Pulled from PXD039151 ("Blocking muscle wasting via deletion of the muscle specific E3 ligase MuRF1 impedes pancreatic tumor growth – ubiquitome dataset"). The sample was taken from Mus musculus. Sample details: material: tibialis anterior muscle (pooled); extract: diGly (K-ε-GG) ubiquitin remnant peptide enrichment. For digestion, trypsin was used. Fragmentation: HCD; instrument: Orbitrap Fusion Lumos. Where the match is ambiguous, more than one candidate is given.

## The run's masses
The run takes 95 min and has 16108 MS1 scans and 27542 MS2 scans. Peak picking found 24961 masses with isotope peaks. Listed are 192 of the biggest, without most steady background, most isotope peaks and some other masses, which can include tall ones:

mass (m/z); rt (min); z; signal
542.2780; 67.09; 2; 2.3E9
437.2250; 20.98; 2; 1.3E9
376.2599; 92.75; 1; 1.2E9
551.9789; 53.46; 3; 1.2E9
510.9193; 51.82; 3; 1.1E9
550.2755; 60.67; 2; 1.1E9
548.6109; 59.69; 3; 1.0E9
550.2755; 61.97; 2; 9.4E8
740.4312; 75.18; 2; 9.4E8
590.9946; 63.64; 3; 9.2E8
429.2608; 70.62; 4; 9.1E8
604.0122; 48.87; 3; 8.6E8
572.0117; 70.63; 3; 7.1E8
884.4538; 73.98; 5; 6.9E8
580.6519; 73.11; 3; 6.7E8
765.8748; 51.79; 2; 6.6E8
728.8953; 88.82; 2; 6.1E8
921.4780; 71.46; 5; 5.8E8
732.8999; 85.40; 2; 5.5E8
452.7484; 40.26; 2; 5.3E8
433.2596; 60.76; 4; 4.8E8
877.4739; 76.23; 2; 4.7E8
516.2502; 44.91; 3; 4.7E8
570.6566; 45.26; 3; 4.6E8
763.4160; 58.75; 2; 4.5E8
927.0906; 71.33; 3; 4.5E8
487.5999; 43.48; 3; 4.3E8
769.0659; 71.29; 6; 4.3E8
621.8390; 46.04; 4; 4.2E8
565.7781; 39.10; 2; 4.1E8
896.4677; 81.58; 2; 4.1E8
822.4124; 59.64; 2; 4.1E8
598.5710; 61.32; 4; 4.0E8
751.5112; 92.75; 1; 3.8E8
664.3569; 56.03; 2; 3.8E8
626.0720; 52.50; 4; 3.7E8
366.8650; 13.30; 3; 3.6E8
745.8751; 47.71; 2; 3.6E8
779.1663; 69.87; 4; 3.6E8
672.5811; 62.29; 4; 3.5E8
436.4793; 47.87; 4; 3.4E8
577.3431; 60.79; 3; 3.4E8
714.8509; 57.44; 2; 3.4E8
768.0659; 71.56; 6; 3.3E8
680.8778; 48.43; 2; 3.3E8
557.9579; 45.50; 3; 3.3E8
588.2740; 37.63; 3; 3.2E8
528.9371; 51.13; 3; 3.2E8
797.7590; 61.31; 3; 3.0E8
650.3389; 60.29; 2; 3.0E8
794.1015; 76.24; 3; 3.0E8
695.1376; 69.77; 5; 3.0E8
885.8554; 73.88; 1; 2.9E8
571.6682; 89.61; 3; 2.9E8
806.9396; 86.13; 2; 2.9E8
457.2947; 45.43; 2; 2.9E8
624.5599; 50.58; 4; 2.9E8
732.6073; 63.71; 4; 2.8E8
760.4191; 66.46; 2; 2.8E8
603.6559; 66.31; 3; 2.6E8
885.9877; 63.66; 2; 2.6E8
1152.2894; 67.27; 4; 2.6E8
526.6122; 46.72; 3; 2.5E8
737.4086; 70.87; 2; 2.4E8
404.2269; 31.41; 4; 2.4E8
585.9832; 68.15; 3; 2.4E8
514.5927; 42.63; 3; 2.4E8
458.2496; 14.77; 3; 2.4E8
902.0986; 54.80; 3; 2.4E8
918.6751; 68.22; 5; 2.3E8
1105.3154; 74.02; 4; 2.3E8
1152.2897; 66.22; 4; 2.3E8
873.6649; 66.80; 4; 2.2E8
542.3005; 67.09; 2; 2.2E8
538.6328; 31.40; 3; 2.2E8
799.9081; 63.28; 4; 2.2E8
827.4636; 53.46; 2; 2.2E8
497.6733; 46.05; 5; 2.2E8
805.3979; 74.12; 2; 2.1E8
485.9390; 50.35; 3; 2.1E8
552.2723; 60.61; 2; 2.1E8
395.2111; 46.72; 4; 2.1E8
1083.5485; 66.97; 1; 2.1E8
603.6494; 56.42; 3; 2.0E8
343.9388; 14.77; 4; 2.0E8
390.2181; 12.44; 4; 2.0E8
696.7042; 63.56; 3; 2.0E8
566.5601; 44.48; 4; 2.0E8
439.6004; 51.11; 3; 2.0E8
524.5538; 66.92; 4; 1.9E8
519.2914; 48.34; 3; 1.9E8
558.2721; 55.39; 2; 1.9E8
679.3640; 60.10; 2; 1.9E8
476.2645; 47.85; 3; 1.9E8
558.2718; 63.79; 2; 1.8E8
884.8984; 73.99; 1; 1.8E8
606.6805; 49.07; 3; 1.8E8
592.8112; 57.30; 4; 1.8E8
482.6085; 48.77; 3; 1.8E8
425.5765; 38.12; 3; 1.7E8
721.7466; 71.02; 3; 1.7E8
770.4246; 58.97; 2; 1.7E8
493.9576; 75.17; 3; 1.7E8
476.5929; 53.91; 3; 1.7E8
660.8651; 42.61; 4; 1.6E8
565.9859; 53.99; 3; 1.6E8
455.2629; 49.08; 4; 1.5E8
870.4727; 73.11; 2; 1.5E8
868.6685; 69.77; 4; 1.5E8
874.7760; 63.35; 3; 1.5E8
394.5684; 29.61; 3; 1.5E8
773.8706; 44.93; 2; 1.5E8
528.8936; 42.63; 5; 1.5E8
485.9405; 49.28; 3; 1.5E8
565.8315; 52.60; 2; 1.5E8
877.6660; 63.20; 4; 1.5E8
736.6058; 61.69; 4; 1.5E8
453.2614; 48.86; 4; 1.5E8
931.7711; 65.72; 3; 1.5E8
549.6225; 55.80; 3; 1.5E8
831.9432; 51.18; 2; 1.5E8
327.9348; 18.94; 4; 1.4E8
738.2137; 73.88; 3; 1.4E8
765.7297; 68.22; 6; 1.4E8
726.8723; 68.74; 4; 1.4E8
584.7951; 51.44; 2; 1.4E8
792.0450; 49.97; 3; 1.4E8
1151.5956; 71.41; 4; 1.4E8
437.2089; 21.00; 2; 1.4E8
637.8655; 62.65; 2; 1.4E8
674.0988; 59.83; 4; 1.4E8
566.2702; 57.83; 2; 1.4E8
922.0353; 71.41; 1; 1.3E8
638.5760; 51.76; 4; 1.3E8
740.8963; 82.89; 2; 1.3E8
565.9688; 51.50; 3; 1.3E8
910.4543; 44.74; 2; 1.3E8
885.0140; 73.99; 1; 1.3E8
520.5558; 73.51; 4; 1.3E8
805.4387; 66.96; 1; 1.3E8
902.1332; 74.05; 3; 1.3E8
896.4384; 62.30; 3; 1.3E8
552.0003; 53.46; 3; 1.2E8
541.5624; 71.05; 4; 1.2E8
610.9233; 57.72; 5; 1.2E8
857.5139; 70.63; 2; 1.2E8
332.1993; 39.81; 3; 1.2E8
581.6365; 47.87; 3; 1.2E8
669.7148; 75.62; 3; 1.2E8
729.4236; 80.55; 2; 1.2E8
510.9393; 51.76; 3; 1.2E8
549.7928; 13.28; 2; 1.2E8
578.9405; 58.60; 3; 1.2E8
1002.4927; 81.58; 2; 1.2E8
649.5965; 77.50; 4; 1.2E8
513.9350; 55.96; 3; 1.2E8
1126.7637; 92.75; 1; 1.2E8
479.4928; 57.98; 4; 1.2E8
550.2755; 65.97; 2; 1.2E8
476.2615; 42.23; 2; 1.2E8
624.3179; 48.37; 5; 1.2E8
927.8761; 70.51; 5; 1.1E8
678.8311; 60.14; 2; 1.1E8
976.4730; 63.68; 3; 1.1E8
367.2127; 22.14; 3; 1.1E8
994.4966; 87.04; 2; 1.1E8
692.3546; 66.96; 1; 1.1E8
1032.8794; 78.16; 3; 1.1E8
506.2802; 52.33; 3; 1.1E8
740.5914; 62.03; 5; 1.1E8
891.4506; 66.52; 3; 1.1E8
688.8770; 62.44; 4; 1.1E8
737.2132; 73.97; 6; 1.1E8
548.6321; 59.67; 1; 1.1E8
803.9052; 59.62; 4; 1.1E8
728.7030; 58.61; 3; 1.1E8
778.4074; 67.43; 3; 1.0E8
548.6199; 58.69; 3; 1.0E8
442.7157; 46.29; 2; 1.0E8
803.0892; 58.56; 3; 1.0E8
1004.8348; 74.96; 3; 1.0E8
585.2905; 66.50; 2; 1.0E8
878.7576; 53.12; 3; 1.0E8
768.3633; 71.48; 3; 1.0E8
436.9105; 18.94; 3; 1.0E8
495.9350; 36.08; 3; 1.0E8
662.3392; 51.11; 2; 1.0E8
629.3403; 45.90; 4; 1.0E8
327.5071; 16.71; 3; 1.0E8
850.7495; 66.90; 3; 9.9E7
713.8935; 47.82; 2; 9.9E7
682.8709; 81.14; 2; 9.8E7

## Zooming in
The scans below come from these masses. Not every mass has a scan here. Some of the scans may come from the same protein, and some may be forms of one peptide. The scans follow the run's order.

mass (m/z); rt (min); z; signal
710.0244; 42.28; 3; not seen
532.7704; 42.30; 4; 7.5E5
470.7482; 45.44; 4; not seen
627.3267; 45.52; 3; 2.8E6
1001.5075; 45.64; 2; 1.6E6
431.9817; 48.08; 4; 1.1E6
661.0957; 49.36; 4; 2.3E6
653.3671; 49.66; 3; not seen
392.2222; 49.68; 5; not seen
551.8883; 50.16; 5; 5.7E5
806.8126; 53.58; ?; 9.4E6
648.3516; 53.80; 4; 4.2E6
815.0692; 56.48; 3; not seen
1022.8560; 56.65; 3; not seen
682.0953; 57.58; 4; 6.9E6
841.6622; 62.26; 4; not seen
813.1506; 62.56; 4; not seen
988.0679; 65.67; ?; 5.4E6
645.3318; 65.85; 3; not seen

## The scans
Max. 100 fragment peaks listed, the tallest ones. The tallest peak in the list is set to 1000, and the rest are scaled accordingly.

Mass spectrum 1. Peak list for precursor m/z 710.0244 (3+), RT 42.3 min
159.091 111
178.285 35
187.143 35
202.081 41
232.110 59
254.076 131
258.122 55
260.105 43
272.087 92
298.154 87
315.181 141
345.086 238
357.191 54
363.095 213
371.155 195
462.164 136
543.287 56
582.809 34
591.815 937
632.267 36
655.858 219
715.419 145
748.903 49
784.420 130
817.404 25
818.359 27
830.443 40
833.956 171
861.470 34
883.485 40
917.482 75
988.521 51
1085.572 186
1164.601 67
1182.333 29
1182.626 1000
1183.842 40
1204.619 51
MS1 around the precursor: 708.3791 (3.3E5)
First choice: DSC[+57.0215]VVAWKPPASDGGAK[+114.0429]IR (almost certain, 99%)
Source protein: Titin (Ttn, A2ASS6)
Interpreted peaks:
159.091 → Imm-W
232.110 → internal-C[+57.0215]V-CO
258.122 → internal-AW
260.105 → internal-C[+57.0215]V
315.181 → internal-WK
345.086 → b3-H2O
357.191 → internal-VAW
363.095 → b3
371.155 → internal-PASD
462.164 → b4
543.287 → y10++
582.809 → y11-H2O++
591.815 → y11++
632.267 → b6
655.858 → y12++
715.419 → y6
748.903 → y13++
784.420 → y14++
818.359 → b7
830.443 → y7
833.956 → y15++
883.485 → y16++
917.482 → y8
988.521 → y9
1085.572 → y10
1164.601 → y11-H2O
1182.626 → y11

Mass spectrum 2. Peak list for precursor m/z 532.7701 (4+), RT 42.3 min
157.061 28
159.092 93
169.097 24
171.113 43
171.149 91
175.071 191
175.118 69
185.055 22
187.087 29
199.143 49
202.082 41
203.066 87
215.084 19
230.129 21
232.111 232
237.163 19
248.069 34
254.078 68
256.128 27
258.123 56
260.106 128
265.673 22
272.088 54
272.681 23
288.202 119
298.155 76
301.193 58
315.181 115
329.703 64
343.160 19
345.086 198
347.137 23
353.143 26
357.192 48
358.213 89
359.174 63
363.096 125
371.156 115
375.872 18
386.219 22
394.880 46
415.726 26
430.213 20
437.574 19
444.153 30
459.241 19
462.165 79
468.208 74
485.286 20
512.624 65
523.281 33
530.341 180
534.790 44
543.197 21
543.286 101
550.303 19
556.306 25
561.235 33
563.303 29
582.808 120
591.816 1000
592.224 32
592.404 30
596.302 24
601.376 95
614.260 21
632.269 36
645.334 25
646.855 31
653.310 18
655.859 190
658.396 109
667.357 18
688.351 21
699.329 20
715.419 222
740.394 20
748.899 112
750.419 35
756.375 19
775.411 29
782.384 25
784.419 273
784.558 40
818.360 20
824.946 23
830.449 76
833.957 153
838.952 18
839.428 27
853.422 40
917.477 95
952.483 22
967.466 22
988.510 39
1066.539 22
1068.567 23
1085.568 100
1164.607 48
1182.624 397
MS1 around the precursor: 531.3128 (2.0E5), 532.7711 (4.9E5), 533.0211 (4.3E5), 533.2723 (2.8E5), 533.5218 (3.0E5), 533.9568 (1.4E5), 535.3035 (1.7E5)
Same neutral mass as scan 1, in a different charge state and at about the same time. Shared peaks include scan 1's y10, y10++, y11, y11++, y12++, y13++, y14++ and y15++.
First choice: DSC[+57.0215]VVAWKPPASDGGAK[+114.0429]IR (almost certain, 99%)
Source protein: Titin (Ttn, A2ASS6)
Interpreted peaks:
159.092 → Imm-W
169.097 → internal-PA
171.113 → internal-VA
171.149 → internal-VV-CO
175.071 → a2
175.118 → y1
185.055 → b2-H2O
199.143 → internal-VV
203.066 → b2
230.129 → internal-AW-CO
232.111 → internal-C[+57.0215]V-CO
248.069 → internal-SC[+57.0215]
256.128 → internal-PAS
258.123 → internal-AW
260.106 → internal-C[+57.0215]V
265.673 → y3++
288.202 → y2
301.193 → y4++
315.181 → internal-WK
329.703 → y5++
345.086 → b3-H2O
347.137 → internal-SC[+57.0215]V
357.192 → internal-VAW
358.213 → y6++
359.174 → internal-C[+57.0215]VV
363.096 → b3
371.156 → internal-PASD
386.219 → internal-AWK
394.880 → y11+++
415.726 → y7++
430.213 → internal-C[+57.0215]VVA
437.574 → y12+++
444.153 → b4-H2O
459.241 → y8++
462.165 → b4
468.208 → internal-PPASD
485.286 → internal-VAWK
523.281 → y14+++
530.341 → y3
543.286 → y10++
556.306 → y15+++
561.235 → b5
582.808 → y11-H2O++
591.816 → y11++
601.376 → y4
614.260 → b6-H2O
632.269 → b6
646.855 → y12-H2O++
655.859 → y12++
658.396 → y5
715.419 → y6
740.394 → y13-NH3++
748.899 → y13++
775.411 → y14-H2O++
784.419 → y14++
824.946 → y15-H2O++
830.449 → y7
833.957 → y15++
917.477 → y8
988.510 → y9
1085.568 → y10
1164.607 → y11-H2O
1182.624 → y11

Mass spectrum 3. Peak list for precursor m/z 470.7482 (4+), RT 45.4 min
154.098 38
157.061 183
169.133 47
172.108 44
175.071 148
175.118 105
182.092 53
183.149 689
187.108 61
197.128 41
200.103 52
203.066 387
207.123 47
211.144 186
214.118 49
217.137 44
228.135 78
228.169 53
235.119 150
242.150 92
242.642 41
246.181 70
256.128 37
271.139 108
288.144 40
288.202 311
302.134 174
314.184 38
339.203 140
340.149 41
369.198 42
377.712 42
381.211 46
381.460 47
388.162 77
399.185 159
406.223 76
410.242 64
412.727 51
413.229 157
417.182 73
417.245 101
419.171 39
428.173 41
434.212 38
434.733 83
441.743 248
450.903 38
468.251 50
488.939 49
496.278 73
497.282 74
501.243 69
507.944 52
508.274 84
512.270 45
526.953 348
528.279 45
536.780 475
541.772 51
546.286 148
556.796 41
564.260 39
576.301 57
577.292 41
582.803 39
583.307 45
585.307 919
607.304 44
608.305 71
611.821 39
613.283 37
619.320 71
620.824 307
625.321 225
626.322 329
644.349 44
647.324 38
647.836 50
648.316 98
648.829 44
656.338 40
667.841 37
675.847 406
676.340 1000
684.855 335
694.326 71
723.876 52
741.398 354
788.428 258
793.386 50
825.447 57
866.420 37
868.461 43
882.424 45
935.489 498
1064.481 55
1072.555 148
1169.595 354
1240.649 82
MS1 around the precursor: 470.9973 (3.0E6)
First choice: SDVPIQAPHFK[+114.0429]EELR (almost certain, 99%)
Source protein: Titin (Ttn, A2ASS6)
Interpreted peaks:
169.133 → internal-VP-CO
172.108 → internal-QA-CO
175.071 → a2
175.118 → y1
183.149 → internal-PI-CO
197.128 → internal-VP
200.103 → internal-QA
203.066 → b2
207.123 → internal-PH-CO
211.144 → internal-PI
235.119 → internal-PH
242.150 → internal-IQ
288.202 → y2
302.134 → b3
339.203 → internal-PIQ
399.185 → b4
410.242 → internal-PIQA
417.245 → y3
434.212 → internal-QAPH
468.251 → y6++
512.270 → b5
526.953 → y12+++
528.279 → y4-H2O
536.780 → y7++
546.286 → y4
576.301 → y8-H2O++
585.307 → y8++
611.821 → y9-H2O++
620.824 → y9++
644.349 → internal-PIQAPH
667.841 → b11++
675.847 → y10-H2O++
676.340 → y10-NH3++
684.855 → y10++
741.398 → y11++
788.428 → y5
935.489 → y6
1072.555 → y7
1169.595 → y8
1240.649 → y9

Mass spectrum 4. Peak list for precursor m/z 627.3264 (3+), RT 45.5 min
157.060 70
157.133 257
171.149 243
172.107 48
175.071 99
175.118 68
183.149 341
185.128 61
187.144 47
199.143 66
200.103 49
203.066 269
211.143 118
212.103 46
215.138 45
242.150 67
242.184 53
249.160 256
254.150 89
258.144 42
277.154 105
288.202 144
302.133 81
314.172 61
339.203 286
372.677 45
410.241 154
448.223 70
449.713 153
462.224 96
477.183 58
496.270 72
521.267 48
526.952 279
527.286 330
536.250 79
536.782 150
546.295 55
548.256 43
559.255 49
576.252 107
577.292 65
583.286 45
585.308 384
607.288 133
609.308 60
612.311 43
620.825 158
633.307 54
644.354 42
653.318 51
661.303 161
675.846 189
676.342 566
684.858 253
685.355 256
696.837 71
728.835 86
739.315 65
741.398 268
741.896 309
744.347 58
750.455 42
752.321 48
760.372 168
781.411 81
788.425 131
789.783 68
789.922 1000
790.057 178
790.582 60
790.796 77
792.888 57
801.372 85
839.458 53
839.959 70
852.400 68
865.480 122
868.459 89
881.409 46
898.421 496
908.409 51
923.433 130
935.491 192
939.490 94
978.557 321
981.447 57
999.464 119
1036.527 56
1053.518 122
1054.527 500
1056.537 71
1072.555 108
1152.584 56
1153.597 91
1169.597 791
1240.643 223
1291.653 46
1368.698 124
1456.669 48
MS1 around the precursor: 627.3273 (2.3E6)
The same neutral mass as scan 3, at another charge and at about the same time. The peaks in common include scan 3's y7++, y8, y8++, y9, y9++, y10++, y11++ and y12+++.
First choice: SDVPIQAPHFK[+114.0429]EELR (almost certain, 99%)
Source protein: Titin (Ttn, A2ASS6)
Interpreted peaks:
172.107 → internal-QA-CO
175.071 → a2
175.118 → y1
183.149 → internal-PI-CO
200.103 → internal-QA
203.066 → b2
211.143 → internal-PI
242.150 → internal-IQ
288.202 → y2
302.133 → b3
339.203 → internal-PIQ
410.241 → internal-PIQA
526.952 → y12+++
527.286 → y12+++ iso1
536.782 → y7++
546.295 → y4
585.308 → y8++
612.311 → y9-NH3++
620.825 → y9++
644.354 → internal-PIQAPH
675.846 → y10-H2O++
676.342 → y10-NH3++
684.858 → y10++
685.355 → y10++ iso1
741.398 → y11++
741.896 → y11++ iso1
781.411 → y12-NH3++
788.425 → y5
789.922 → y12++
839.458 → y13++
839.959 → y13++ iso1
935.491 → y6
1054.527 → y7-H2O
1072.555 → y7
1152.584 → y8-NH3
1169.597 → y8
1240.643 → y9
1368.698 → y10

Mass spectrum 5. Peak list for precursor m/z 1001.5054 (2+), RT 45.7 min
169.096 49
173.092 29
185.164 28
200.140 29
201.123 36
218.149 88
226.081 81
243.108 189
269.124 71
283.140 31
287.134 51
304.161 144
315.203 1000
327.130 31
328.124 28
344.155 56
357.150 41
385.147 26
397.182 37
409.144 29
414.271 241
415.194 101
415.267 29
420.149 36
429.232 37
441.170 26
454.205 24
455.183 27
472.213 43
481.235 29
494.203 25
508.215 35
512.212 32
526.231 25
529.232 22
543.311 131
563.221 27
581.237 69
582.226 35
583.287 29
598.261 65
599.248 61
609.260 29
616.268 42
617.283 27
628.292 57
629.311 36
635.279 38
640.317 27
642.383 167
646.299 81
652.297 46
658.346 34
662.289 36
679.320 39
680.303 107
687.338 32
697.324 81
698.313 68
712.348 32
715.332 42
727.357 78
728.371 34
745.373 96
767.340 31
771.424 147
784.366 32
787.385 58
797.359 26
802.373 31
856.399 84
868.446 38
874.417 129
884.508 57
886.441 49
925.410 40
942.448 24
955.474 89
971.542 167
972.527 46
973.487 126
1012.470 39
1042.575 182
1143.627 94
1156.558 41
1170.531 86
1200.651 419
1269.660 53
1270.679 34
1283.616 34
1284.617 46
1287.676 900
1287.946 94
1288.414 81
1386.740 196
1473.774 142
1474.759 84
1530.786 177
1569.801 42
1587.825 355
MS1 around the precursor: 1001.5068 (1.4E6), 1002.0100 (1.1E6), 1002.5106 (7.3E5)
First choice: ATNQGGSVSGTASLEVEVPAK (almost certain, 99%)
Source protein: Titin (Ttn, A2ASS6)
Interpreted peaks:
169.096 → internal-PA
173.092 → b2
200.140 → y2-H2O
201.123 → y2-NH3
218.149 → y2
243.108 → internal-NQ
269.124 → b3-H2O
287.134 → b3
315.203 → y3
344.155 → internal-TNQ
357.150 → internal-NQGG
397.182 → b4-H2O
414.271 → y4
415.194 → b4
429.232 → internal-SLEV
454.205 → b5-H2O
455.183 → b5-NH3
472.213 → b5
512.212 → b6-NH3
529.232 → b6
543.311 → y5
598.261 → b7-H2O
599.248 → b7-NH3
616.268 → b7
642.383 → y6
687.338 → a8
697.324 → b8-H2O
698.313 → b8-NH3
715.332 → b8
771.424 → y7
784.366 → b9-H2O
802.373 → b9
884.508 → y8
971.542 → y9
1042.575 → y10
1143.627 → y11
1200.651 → y12
1269.660 → y13-H2O
1287.676 → y13
1386.740 → y14
1473.774 → y15
1530.786 → y16
1569.801 → y17-H2O
1587.825 → y17

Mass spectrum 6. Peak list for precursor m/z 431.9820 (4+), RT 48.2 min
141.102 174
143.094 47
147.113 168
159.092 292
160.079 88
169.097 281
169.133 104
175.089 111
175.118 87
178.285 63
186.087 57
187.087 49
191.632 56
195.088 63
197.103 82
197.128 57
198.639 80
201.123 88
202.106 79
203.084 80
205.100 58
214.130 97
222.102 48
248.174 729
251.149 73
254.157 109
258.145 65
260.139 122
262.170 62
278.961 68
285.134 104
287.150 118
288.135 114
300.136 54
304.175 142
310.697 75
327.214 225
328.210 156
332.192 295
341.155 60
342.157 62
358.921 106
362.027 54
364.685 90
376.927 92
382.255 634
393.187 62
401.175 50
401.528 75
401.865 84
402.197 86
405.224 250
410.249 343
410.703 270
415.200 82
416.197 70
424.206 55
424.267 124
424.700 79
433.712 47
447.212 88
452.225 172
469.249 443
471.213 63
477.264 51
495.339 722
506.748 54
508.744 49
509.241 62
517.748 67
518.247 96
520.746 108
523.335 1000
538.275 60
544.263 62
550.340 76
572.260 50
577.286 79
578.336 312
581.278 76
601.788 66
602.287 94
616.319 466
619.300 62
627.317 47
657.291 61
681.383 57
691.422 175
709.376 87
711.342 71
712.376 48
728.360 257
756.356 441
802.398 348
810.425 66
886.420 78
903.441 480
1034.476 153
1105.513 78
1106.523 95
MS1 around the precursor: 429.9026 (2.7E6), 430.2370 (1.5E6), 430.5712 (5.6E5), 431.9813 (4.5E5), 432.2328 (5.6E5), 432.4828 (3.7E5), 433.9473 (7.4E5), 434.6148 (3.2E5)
First choice: IGRPVPAMTWFHGQK (almost certain, 99%)
Source protein: Titin (Ttn, A2ASS6)
Interpreted peaks:
147.113 → y1
159.092 → Imm-W
258.145 → y2-NH3
262.170 → b5++
300.136 → internal-PAM
310.697 → b6++
327.214 → b3
332.192 → y3
342.157 → internal-FHG
393.187 → y6-NH3++
401.528 → y10+++
401.865 → y10+++ iso1
402.197 → y10+++ iso2
410.249 → internal-GRPV
424.267 → b4
452.225 → y7++
469.249 → y4
471.213 → internal-WFH
495.339 → a5
508.744 → y8-H2O++
509.241 → y8-NH3++
517.748 → y8++
523.335 → b5
544.263 → y9-H2O++
572.260 → internal-TWFH
601.788 → y10++
602.287 → y10++ iso1
616.319 → y5
691.422 → b7
802.398 → y6
886.420 → y7-NH3
903.441 → y7
1034.476 → y8
1105.513 → y9
1106.523 → y9 iso1

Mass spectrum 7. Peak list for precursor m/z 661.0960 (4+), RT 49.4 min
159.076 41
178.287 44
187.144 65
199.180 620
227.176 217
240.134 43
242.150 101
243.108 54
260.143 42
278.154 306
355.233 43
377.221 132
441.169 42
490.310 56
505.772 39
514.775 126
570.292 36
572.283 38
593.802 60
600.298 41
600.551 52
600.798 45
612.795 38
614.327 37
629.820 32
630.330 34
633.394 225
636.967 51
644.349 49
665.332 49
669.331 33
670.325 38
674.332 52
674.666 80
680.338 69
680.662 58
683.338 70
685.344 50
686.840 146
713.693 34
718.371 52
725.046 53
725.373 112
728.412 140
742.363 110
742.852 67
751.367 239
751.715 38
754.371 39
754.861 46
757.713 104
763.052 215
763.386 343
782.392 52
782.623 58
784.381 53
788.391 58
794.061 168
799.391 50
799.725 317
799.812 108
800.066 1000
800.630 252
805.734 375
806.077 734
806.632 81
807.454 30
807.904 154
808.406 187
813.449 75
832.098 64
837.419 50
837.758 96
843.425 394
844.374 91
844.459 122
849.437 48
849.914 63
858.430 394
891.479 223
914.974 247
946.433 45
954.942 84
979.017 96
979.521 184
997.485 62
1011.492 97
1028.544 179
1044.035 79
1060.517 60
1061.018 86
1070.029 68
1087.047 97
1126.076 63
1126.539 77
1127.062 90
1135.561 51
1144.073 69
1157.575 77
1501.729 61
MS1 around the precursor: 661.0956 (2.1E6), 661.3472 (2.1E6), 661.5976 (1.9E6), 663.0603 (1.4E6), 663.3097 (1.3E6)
First choice: LLQNSEKITIENTEHYTHLVMK (almost certain, 99%)
Source protein: Titin (Ttn, A2ASS6)
Interpreted peaks:
199.180 → a2
227.176 → b2
242.150 → internal-LQ
243.108 → internal-QN
260.143 → y2-H2O
278.154 → y2
355.233 → b3
377.221 → y3
490.310 → y4
505.772 → b9-NH3++
514.775 → y8++
570.292 → y9-H2O++
629.820 → y10++
685.344 → b6
686.840 → y11++
725.046 → y18+++
728.412 → y6
742.363 → y12-H2O++
742.852 → y12-NH3++
751.367 → y12++
763.052 → y19+++
763.386 → y19+++ iso1
799.391 → y13-NH3++
805.734 → y20+++
807.904 → y13++
808.406 → y13++ iso1
813.449 → b7
843.425 → y21+++
849.914 → y14-NH3++
858.430 → y14++
891.479 → y7
914.974 → y15++
979.017 → y16++
979.521 → y16++ iso1
1011.492 → y8-NH3
1028.544 → y8
1087.047 → y18++
1135.561 → y19-NH3++
1144.073 → y19++
1157.575 → y9
1501.729 → y12

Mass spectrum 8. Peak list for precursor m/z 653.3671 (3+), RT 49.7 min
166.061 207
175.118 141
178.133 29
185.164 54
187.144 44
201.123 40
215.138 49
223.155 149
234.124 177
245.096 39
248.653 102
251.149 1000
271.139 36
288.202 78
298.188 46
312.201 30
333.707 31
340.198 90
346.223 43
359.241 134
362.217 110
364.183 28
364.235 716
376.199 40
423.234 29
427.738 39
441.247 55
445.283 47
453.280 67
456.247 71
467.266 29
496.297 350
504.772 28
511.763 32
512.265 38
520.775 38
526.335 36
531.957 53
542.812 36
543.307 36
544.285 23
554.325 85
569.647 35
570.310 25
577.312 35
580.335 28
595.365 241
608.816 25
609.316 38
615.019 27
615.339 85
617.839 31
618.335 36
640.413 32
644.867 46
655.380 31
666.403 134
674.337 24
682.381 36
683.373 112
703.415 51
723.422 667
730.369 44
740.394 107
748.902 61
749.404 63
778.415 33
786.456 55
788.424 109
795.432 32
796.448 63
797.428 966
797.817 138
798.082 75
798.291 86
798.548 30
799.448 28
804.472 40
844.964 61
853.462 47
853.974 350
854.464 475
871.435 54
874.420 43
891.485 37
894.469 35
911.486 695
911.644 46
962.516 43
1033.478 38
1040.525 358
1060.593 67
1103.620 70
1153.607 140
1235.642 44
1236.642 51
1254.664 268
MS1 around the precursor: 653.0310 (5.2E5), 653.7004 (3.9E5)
First choice: IHLPK[+114.0429]TLEGMGAVHALR with an M+1 precursor (almost certain, 99%)
Source protein: Titin (Ttn, A2ASS6)
Interpreted peaks:
175.118 → y1
187.144 → internal-TL-CO
215.138 → internal-TL
223.155 → a2
248.653 → y4++
251.149 → b2
288.202 → y2
298.188 → y5++
312.201 → internal-PK[+114.0429]-CO
333.707 → y6++
340.198 → internal-PK[+114.0429]
346.223 → b3-H2O
359.241 → y3
362.217 → y7++
364.235 → b3
423.234 → internal-PK[+114.0429]T-H2O
427.738 → y8++
441.247 → internal-PK[+114.0429]T
453.280 → internal-LPK[+114.0429]
456.247 → y9++
496.297 → y4
511.763 → y10-H2O++
512.265 → y10-NH3++
520.775 → y10++
531.957 → y14+++
543.307 → b9-H2O++
554.325 → internal-LPK[+114.0429]T
569.647 → y15+++
577.312 → y11++
595.365 → y5
609.316 → b10-NH3++
615.339 → y16+++
617.839 → b10++
618.335 → b10++ iso1
666.403 → y6
683.373 → internal-PK[+114.0429]TLE
703.415 → b5
723.422 → y7
740.394 → y13-NH3++
748.902 → y13++
749.404 → y13++ iso1
786.456 → b6-H2O
788.424 → y14-H2O++
797.428 → y14++
804.472 → b6
844.964 → y15-H2O++
853.974 → y15++
854.464 → y8
894.469 → y9-NH3
911.486 → y9
1040.525 → y10
1103.620 → b9
1153.607 → y11
1236.642 → y12-H2O
1254.664 → y12

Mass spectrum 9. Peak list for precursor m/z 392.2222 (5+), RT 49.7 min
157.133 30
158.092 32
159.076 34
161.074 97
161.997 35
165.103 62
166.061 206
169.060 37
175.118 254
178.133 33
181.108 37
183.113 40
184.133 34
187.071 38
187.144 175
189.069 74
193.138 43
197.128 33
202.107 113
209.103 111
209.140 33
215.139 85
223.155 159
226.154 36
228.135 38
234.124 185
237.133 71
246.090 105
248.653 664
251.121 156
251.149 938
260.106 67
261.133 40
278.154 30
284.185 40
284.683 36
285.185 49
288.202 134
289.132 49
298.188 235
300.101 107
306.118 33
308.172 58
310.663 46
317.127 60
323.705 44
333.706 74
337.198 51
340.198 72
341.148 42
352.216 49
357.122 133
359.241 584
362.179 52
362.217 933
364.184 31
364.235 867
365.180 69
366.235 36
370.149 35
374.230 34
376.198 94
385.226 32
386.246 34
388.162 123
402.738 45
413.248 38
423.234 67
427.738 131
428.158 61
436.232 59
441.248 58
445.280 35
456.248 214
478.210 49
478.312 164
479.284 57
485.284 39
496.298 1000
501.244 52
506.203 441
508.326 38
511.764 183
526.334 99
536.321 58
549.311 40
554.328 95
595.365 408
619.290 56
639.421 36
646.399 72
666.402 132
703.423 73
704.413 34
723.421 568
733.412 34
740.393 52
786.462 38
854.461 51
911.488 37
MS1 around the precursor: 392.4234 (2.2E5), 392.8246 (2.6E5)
First choice: IHLPK[+114.0429]TLEGMGAVHALR (almost certain, 99%)
Source protein: Titin (Ttn, A2ASS6)
Interpreted peaks:
158.092 → y1-NH3
159.076 → internal-EG-CO
161.074 → internal-GM-CO
169.060 → internal-EG-H2O
175.118 → y1
181.108 → internal-HA-CO
187.071 → internal-EG
187.144 → internal-TL-CO
189.069 → internal-GM
197.128 → internal-TL-H2O
209.103 → internal-HA
209.140 → internal-VH-CO
215.139 → internal-TL
223.155 → a2
228.135 → internal-GAV
237.133 → internal-VH
246.090 → internal-GMG
248.653 → y4++
251.149 → b2
260.106 → internal-MGA
288.202 → y2
298.188 → y5++
308.172 → internal-AVH
317.127 → internal-GMGA
333.706 → y6++
340.198 → internal-PK[+114.0429]
352.216 → b5++
359.241 → y3
362.217 → y7++
364.235 → b3
402.738 → b6++
423.234 → internal-PK[+114.0429]T-H2O
427.738 → y8++
441.248 → internal-PK[+114.0429]T
456.248 → y9++
496.298 → y4
511.764 → y10-H2O++
554.328 → internal-LPK[+114.0429]T
595.365 → y5
666.402 → y6
703.423 → b5
723.421 → y7
740.393 → y13-NH3++
786.462 → b6-H2O
854.461 → y8
911.488 → y9

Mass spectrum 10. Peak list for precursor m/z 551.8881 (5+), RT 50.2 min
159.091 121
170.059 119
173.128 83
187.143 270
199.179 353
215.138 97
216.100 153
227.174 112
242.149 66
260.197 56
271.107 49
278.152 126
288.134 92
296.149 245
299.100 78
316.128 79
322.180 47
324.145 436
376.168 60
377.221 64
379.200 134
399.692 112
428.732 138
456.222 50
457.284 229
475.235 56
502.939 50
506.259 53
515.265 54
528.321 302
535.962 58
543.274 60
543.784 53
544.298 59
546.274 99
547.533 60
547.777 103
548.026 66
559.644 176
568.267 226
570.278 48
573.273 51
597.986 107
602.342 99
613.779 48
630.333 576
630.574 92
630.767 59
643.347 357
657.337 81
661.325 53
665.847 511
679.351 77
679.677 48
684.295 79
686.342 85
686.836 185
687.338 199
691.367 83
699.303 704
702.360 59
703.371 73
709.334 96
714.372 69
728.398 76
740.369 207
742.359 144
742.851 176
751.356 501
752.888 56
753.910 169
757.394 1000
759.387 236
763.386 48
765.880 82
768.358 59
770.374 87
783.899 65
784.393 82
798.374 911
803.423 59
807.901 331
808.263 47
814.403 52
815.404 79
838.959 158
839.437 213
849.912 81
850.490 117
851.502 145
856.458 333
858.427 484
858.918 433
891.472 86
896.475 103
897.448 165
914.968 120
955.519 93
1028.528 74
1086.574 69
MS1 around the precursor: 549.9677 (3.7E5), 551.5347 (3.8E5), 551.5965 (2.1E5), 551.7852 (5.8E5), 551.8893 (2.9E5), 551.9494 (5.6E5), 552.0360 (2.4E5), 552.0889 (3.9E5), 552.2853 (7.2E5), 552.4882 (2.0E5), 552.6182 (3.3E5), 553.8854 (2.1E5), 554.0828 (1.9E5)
Relative to scan 7, the neutral mass is about 114.05 Da heavier. Recurring here: that scan's y3, y7, y8, y11++, y12++, y13++, y14++ and y15++.
First choice: LLQNSEK[+114.0429]ITIENTEHYTHLVMK (highly likely, 90%)
Source protein: Titin (Ttn, A2ASS6)
Interpreted peaks:
199.179 → a2
227.174 → b2
278.152 → y2
377.221 → y3
506.259 → y8-NH3++
570.278 → y9-H2O++
686.836 → y11++
687.338 → y11++ iso1
742.359 → y12-H2O++
742.851 → y12-NH3++
751.356 → y12++
807.901 → y13++
849.912 → y14-NH3++
858.427 → y14++
891.472 → y7
914.968 → y15++
1028.528 → y8
Likely co-fragmented peptide: HWPFMVVNDAGRPK (3+), giving b2 324.145, y4 457.284, y5 528.321, b4 568.267, y6 643.347, b5 699.303, y7 757.394, b6 798.374, y8 856.458, y10 1086.574

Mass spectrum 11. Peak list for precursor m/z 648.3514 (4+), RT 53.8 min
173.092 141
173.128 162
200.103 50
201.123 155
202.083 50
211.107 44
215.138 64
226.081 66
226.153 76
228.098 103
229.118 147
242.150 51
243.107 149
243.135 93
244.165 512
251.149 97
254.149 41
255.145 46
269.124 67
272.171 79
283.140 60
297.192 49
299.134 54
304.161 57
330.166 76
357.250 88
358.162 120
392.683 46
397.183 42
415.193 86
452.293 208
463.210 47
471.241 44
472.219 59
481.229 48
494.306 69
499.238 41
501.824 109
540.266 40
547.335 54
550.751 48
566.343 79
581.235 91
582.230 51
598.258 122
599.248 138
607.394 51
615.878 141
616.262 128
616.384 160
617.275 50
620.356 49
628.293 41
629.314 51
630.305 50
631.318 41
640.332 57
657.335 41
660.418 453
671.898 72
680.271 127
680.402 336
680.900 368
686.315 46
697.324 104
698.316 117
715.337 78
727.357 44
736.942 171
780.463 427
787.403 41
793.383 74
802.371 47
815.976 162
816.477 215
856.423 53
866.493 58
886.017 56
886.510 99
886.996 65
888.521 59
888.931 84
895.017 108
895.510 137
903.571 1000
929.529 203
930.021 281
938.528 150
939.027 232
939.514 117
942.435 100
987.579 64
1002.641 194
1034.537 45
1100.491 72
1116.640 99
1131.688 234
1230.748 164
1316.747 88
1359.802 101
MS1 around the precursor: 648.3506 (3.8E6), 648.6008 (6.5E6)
Relative to scan 5, the neutral mass is about 588.38 Da heavier. Recurring here: that scan's b2, b4, b5, b7, b8 and b9. Moved by the same mass: that scan's y3 to 903.571 (y8 here), y4 to 1002.641 (y9 here), y5 to 1131.688 (y10 here), y6 to 1230.748 (y11 here), y7 to 1359.802 (y12 here).
First choice: ATNQGGSVSGTASLEVEVPAKIHLPK (almost certain, 99%)
Source protein: Titin (Ttn, A2ASS6)
Interpreted peaks:
173.092 → b2
173.128 → internal-SL-CO
201.123 → internal-SL
202.083 → internal-GGS
211.107 → internal-EV-H2O
215.138 → internal-LE-CO
226.153 → y2-H2O
229.118 → internal-EV
243.107 → internal-NQ
243.135 → internal-LE
244.165 → y2
251.149 → internal-IH
269.124 → b3-H2O
297.192 → internal-PAK
330.166 → internal-SLE
357.250 → y3
358.162 → internal-EVE
397.183 → b4-H2O
415.193 → b4
452.293 → y8++
471.241 → internal-LEVE
472.219 → b5
494.306 → y4
501.824 → y9++
547.335 → internal-PAKIH
566.343 → y10++
598.258 → b7-H2O
599.248 → b7-NH3
607.394 → y5
615.878 → y11++
616.262 → b7
616.384 → y11++ iso1
660.418 → internal-PAKIHL
671.898 → y12-NH3++
680.402 → y12++
680.900 → y12++ iso1
697.324 → b8-H2O
698.316 → b8-NH3
715.337 → b8
736.942 → y13++
780.463 → y14++
802.371 → b9
815.976 → y15++
816.477 → y15++ iso1
866.493 → y16++
886.017 → y17-H2O++
886.510 → y17-NH3++
895.017 → y17++
903.571 → y8
929.529 → y18-H2O++
930.021 → y18-NH3++
938.528 → y18++
939.027 → y18++ iso1
942.435 → b11-H2O
1002.641 → y9
1100.491 → b13-H2O
1131.688 → y10
1230.748 → y11
1359.802 → y12

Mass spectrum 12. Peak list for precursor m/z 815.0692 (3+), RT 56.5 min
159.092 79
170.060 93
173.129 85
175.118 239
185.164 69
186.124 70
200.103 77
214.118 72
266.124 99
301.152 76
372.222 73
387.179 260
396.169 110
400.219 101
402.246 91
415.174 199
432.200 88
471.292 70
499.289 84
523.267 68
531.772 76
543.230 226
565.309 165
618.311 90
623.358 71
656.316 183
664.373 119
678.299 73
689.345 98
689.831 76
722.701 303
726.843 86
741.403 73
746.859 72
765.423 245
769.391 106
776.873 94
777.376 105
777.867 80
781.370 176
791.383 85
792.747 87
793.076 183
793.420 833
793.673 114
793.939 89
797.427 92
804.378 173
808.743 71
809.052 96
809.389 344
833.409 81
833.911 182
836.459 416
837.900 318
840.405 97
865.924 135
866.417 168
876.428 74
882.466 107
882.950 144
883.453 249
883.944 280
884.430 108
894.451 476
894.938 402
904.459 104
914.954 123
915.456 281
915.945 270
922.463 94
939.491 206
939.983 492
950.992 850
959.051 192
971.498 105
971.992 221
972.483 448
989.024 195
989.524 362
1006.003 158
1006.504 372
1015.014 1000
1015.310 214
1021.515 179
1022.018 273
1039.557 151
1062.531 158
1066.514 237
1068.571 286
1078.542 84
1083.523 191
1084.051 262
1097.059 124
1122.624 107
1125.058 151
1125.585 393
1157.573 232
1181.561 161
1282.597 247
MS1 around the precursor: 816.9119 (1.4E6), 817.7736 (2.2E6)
First choice: unknown

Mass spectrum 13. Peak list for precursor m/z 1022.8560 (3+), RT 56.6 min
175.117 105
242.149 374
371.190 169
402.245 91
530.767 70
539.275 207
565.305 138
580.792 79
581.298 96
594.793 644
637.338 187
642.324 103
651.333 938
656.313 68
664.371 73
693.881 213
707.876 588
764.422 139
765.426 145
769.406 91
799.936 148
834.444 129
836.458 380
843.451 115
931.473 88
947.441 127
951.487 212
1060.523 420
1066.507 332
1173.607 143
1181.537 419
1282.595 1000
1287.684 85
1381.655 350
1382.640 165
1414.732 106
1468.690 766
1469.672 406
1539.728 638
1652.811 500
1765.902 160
First choice: IQEFKGGYHQLIIASVTDDDATVYQVR (almost certain, 99%)
Source protein: Titin (Ttn, A2ASS6)
Interpreted peaks:
175.117 → y1
242.149 → b2
371.190 → b3
402.245 → y3
530.767 → b9++
565.305 → y4
594.793 → b10++
642.324 → b11-H2O++
651.333 → b11++
664.371 → y5
707.876 → b12++
764.422 → b13++
765.426 → y6
799.936 → b14++
834.444 → b15-H2O++
836.458 → y7
843.451 → b15++
931.473 → y17-NH3++
951.487 → y8
1060.523 → b9
1066.507 → y9
1173.607 → y21-H2O++
1181.537 → y10
1282.595 → y11
1381.655 → y12
1414.732 → b12
1468.690 → y13
1539.728 → y14
1652.811 → y15
1765.902 → y16

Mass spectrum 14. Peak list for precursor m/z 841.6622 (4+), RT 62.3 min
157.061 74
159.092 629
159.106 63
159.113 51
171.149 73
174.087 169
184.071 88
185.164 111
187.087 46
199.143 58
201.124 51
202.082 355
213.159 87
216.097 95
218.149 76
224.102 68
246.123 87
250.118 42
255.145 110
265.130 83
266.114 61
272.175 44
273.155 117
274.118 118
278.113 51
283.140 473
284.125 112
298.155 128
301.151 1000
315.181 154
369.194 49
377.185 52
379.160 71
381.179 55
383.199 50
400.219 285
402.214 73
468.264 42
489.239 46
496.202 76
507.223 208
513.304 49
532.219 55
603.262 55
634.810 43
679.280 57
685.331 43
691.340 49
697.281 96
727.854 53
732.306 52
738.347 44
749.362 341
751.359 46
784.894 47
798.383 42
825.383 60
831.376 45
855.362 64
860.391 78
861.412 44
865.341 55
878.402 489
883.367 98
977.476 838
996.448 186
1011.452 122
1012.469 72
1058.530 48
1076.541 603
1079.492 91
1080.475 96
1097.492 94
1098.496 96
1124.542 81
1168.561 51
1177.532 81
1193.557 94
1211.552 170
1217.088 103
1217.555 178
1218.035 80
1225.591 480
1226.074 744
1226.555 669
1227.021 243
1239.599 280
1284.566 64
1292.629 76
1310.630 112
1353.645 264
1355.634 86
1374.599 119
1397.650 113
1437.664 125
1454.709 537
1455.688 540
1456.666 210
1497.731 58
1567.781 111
First choice: NSVVISWKPPADDGGSWITNYVVEK[+114.0429]C[+57.0215]EAK (almost certain, 99%)
Source protein: Titin (Ttn, A2ASS6)
Interpreted peaks:
159.092 → Imm-W
171.149 → internal-VV-CO
174.087 → a2
184.071 → b2-H2O
185.164 → internal-VI-CO
199.143 → internal-VV
201.124 → y2-NH3
202.082 → b2
213.159 → internal-VI
216.097 → internal-TN
218.149 → y2
246.123 → internal-SW-CO
250.118 → internal-NY-CO
273.155 → a3
274.118 → internal-SW
278.113 → internal-NY
283.140 → b3-H2O
284.125 → b3-NH3
301.151 → b3
315.181 → internal-WK
377.185 → internal-NYV
379.160 → internal-TNY
381.179 → internal-PPAD
383.199 → b4-NH3
400.219 → b4
402.214 → internal-SWK
489.239 → y7++
496.202 → internal-PPADD
507.223 → y4
513.304 → b5
532.219 → internal-EK[+114.0429]C[+57.0215]
727.854 → y11++
749.362 → y5
860.391 → y6-H2O
878.402 → y6
977.476 → y7
1058.530 → y8-H2O
1076.541 → y8
1239.599 → y9
1353.645 → y10
1437.664 → y11-NH3
1454.709 → y11
1567.781 → y12

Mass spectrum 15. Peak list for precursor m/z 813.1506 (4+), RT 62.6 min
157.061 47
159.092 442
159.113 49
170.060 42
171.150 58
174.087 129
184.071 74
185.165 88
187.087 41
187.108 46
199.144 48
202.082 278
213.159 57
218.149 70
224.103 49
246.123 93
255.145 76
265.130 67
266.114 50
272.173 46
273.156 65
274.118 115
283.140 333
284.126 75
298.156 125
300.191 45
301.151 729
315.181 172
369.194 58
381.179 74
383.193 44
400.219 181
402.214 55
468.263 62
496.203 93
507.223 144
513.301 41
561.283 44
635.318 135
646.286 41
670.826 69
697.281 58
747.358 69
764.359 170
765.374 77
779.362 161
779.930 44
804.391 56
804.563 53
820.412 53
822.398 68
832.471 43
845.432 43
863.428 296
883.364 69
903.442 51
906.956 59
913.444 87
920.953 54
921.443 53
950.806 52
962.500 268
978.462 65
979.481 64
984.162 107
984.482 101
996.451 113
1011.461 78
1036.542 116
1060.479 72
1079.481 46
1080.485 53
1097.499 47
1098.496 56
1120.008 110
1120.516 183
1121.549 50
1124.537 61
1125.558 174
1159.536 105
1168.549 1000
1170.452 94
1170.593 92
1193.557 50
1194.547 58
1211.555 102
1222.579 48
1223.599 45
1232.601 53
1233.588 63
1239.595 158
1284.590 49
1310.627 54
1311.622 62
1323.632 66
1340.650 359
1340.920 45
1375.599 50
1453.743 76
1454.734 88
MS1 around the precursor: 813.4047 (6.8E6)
Against scan 14, the neutral mass is about 114.05 Da lighter. The peaks in common include scan 14's b2, b3, b4, b5, y2 and y4. Shifted by that mass: that scan's y5 to 635.318, y6 to 764.359, y7 to 863.428, y8 to 962.500, y9 to 1125.558.
First choice: NSVVISWKPPADDGGSWITNYVVEKC[+57.0215]EAK (almost certain, 99%)
Source protein: Titin (Ttn, A2ASS6)
Interpreted peaks:
159.092 → Imm-W
159.113 → internal-SV-CO
171.150 → internal-VV-CO
174.087 → a2
184.071 → b2-H2O
185.165 → internal-VI-CO
187.108 → internal-SV
199.144 → internal-VV
202.082 → b2
213.159 → internal-VI
218.149 → y2
246.123 → internal-SW-CO
273.156 → a3
274.118 → internal-SW
283.140 → b3-H2O
284.126 → b3-NH3
300.191 → internal-VIS
301.151 → b3
315.181 → internal-WK
381.179 → internal-PPAD
383.193 → b4-NH3
400.219 → b4
402.214 → internal-SWK
496.203 → internal-PPADD
507.223 → y4
513.301 → b5
635.318 → y5
670.826 → y11++
764.359 → y6
779.362 → y21+++
820.412 → y13++
863.428 → y7
920.953 → y16++
950.806 → y25+++
962.500 → y8
978.462 → y17++
1120.008 → y20++
1120.516 → y20++ iso1
1125.558 → y9
1159.536 → y21-H2O++
1168.549 → y21++
1222.579 → y10-NH3
1223.599 → y22-H2O++
1232.601 → y22++
1239.595 → y10
1323.632 → y11-NH3
1340.650 → y11
1453.743 → y12
1454.734 → y12 iso1

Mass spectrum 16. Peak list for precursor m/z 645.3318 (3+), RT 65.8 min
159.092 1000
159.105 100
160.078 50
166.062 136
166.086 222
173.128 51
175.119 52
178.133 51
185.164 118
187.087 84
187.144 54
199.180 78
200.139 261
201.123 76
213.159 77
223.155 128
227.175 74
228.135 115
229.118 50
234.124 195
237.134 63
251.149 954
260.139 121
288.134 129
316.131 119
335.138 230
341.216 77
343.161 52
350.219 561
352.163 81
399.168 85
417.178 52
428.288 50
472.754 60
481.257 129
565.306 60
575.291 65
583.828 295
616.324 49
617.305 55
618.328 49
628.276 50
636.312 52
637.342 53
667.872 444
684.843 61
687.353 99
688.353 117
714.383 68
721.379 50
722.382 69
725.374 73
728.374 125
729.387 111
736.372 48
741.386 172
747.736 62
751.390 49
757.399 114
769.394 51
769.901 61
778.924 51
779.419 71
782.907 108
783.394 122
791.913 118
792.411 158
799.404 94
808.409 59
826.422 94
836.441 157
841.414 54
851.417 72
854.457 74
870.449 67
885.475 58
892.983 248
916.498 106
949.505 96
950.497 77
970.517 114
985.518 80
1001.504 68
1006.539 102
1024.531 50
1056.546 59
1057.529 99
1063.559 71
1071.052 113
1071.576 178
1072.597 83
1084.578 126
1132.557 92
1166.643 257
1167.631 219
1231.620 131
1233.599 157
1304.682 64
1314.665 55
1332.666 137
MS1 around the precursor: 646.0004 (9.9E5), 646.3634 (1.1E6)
First choice: LHVMYIGRPVPAM[+15.9949]TWF (almost certain, 98%)
Source protein: Titin (Ttn, A2ASS6)
Interpreted peaks:
159.092 → Imm-W
166.086 → y1
223.155 → a2
251.149 → b2
316.131 → internal-PAM[+15.9949]
350.219 → b3
352.163 → y2
417.178 → internal-PAM[+15.9949]T
481.257 → b4
583.828 → b10++
667.872 → b12++
741.386 → b13++
757.399 → b6
782.907 → b14-H2O++
783.394 → b14-NH3++
791.913 → b14++
792.411 → b14++ iso1
970.517 → b8
1166.643 → b10

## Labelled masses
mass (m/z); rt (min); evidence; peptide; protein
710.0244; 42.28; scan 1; DSC[+57.0215]VVAWKPPASDGGAK[+114.0429]IR; Ttn
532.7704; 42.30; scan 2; DSC[+57.0215]VVAWKPPASDGGAK[+114.0429]IR; Ttn
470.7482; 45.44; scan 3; SDVPIQAPHFK[+114.0429]EELR; Ttn
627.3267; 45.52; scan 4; SDVPIQAPHFK[+114.0429]EELR; Ttn
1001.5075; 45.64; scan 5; ATNQGGSVSGTASLEVEVPAK; Ttn
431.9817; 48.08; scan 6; IGRPVPAMTWFHGQK; Ttn
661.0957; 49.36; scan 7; LLQNSEKITIENTEHYTHLVMK; Ttn
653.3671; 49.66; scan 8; IHLPK[+114.0429]TLEGMGAVHALR with an M+1 precursor; Ttn
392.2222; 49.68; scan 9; IHLPK[+114.0429]TLEGMGAVHALR; Ttn
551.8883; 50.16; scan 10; LLQNSEK[+114.0429]ITIENTEHYTHLVMK; Ttn
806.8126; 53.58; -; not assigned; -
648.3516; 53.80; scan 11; ATNQGGSVSGTASLEVEVPAKIHLPK; Ttn
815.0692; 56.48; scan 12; not assigned; -
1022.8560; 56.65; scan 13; IQEFKGGYHQLIIASVTDDDATVYQVR; Ttn
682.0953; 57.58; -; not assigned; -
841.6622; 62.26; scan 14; NSVVISWKPPADDGGSWITNYVVEK[+114.0429]C[+57.0215]EAK; Ttn
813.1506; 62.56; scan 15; NSVVISWKPPADDGGSWITNYVVEKC[+57.0215]EAK; Ttn
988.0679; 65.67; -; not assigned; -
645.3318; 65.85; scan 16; LHVMYIGRPVPAM[+15.9949]TWF; Ttn

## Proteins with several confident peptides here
- Scans 1, 2, 3, 4, 5, 6, 7, 8, 9, 10, 11, 13, 14, 15 and 16: 10 peptides of Titin (Ttn, A2ASS6). These scans cover residues 32437-32478, 32527-32555, 32628-32646, 32710-32724 and 32766-32830 of its 35213 residues.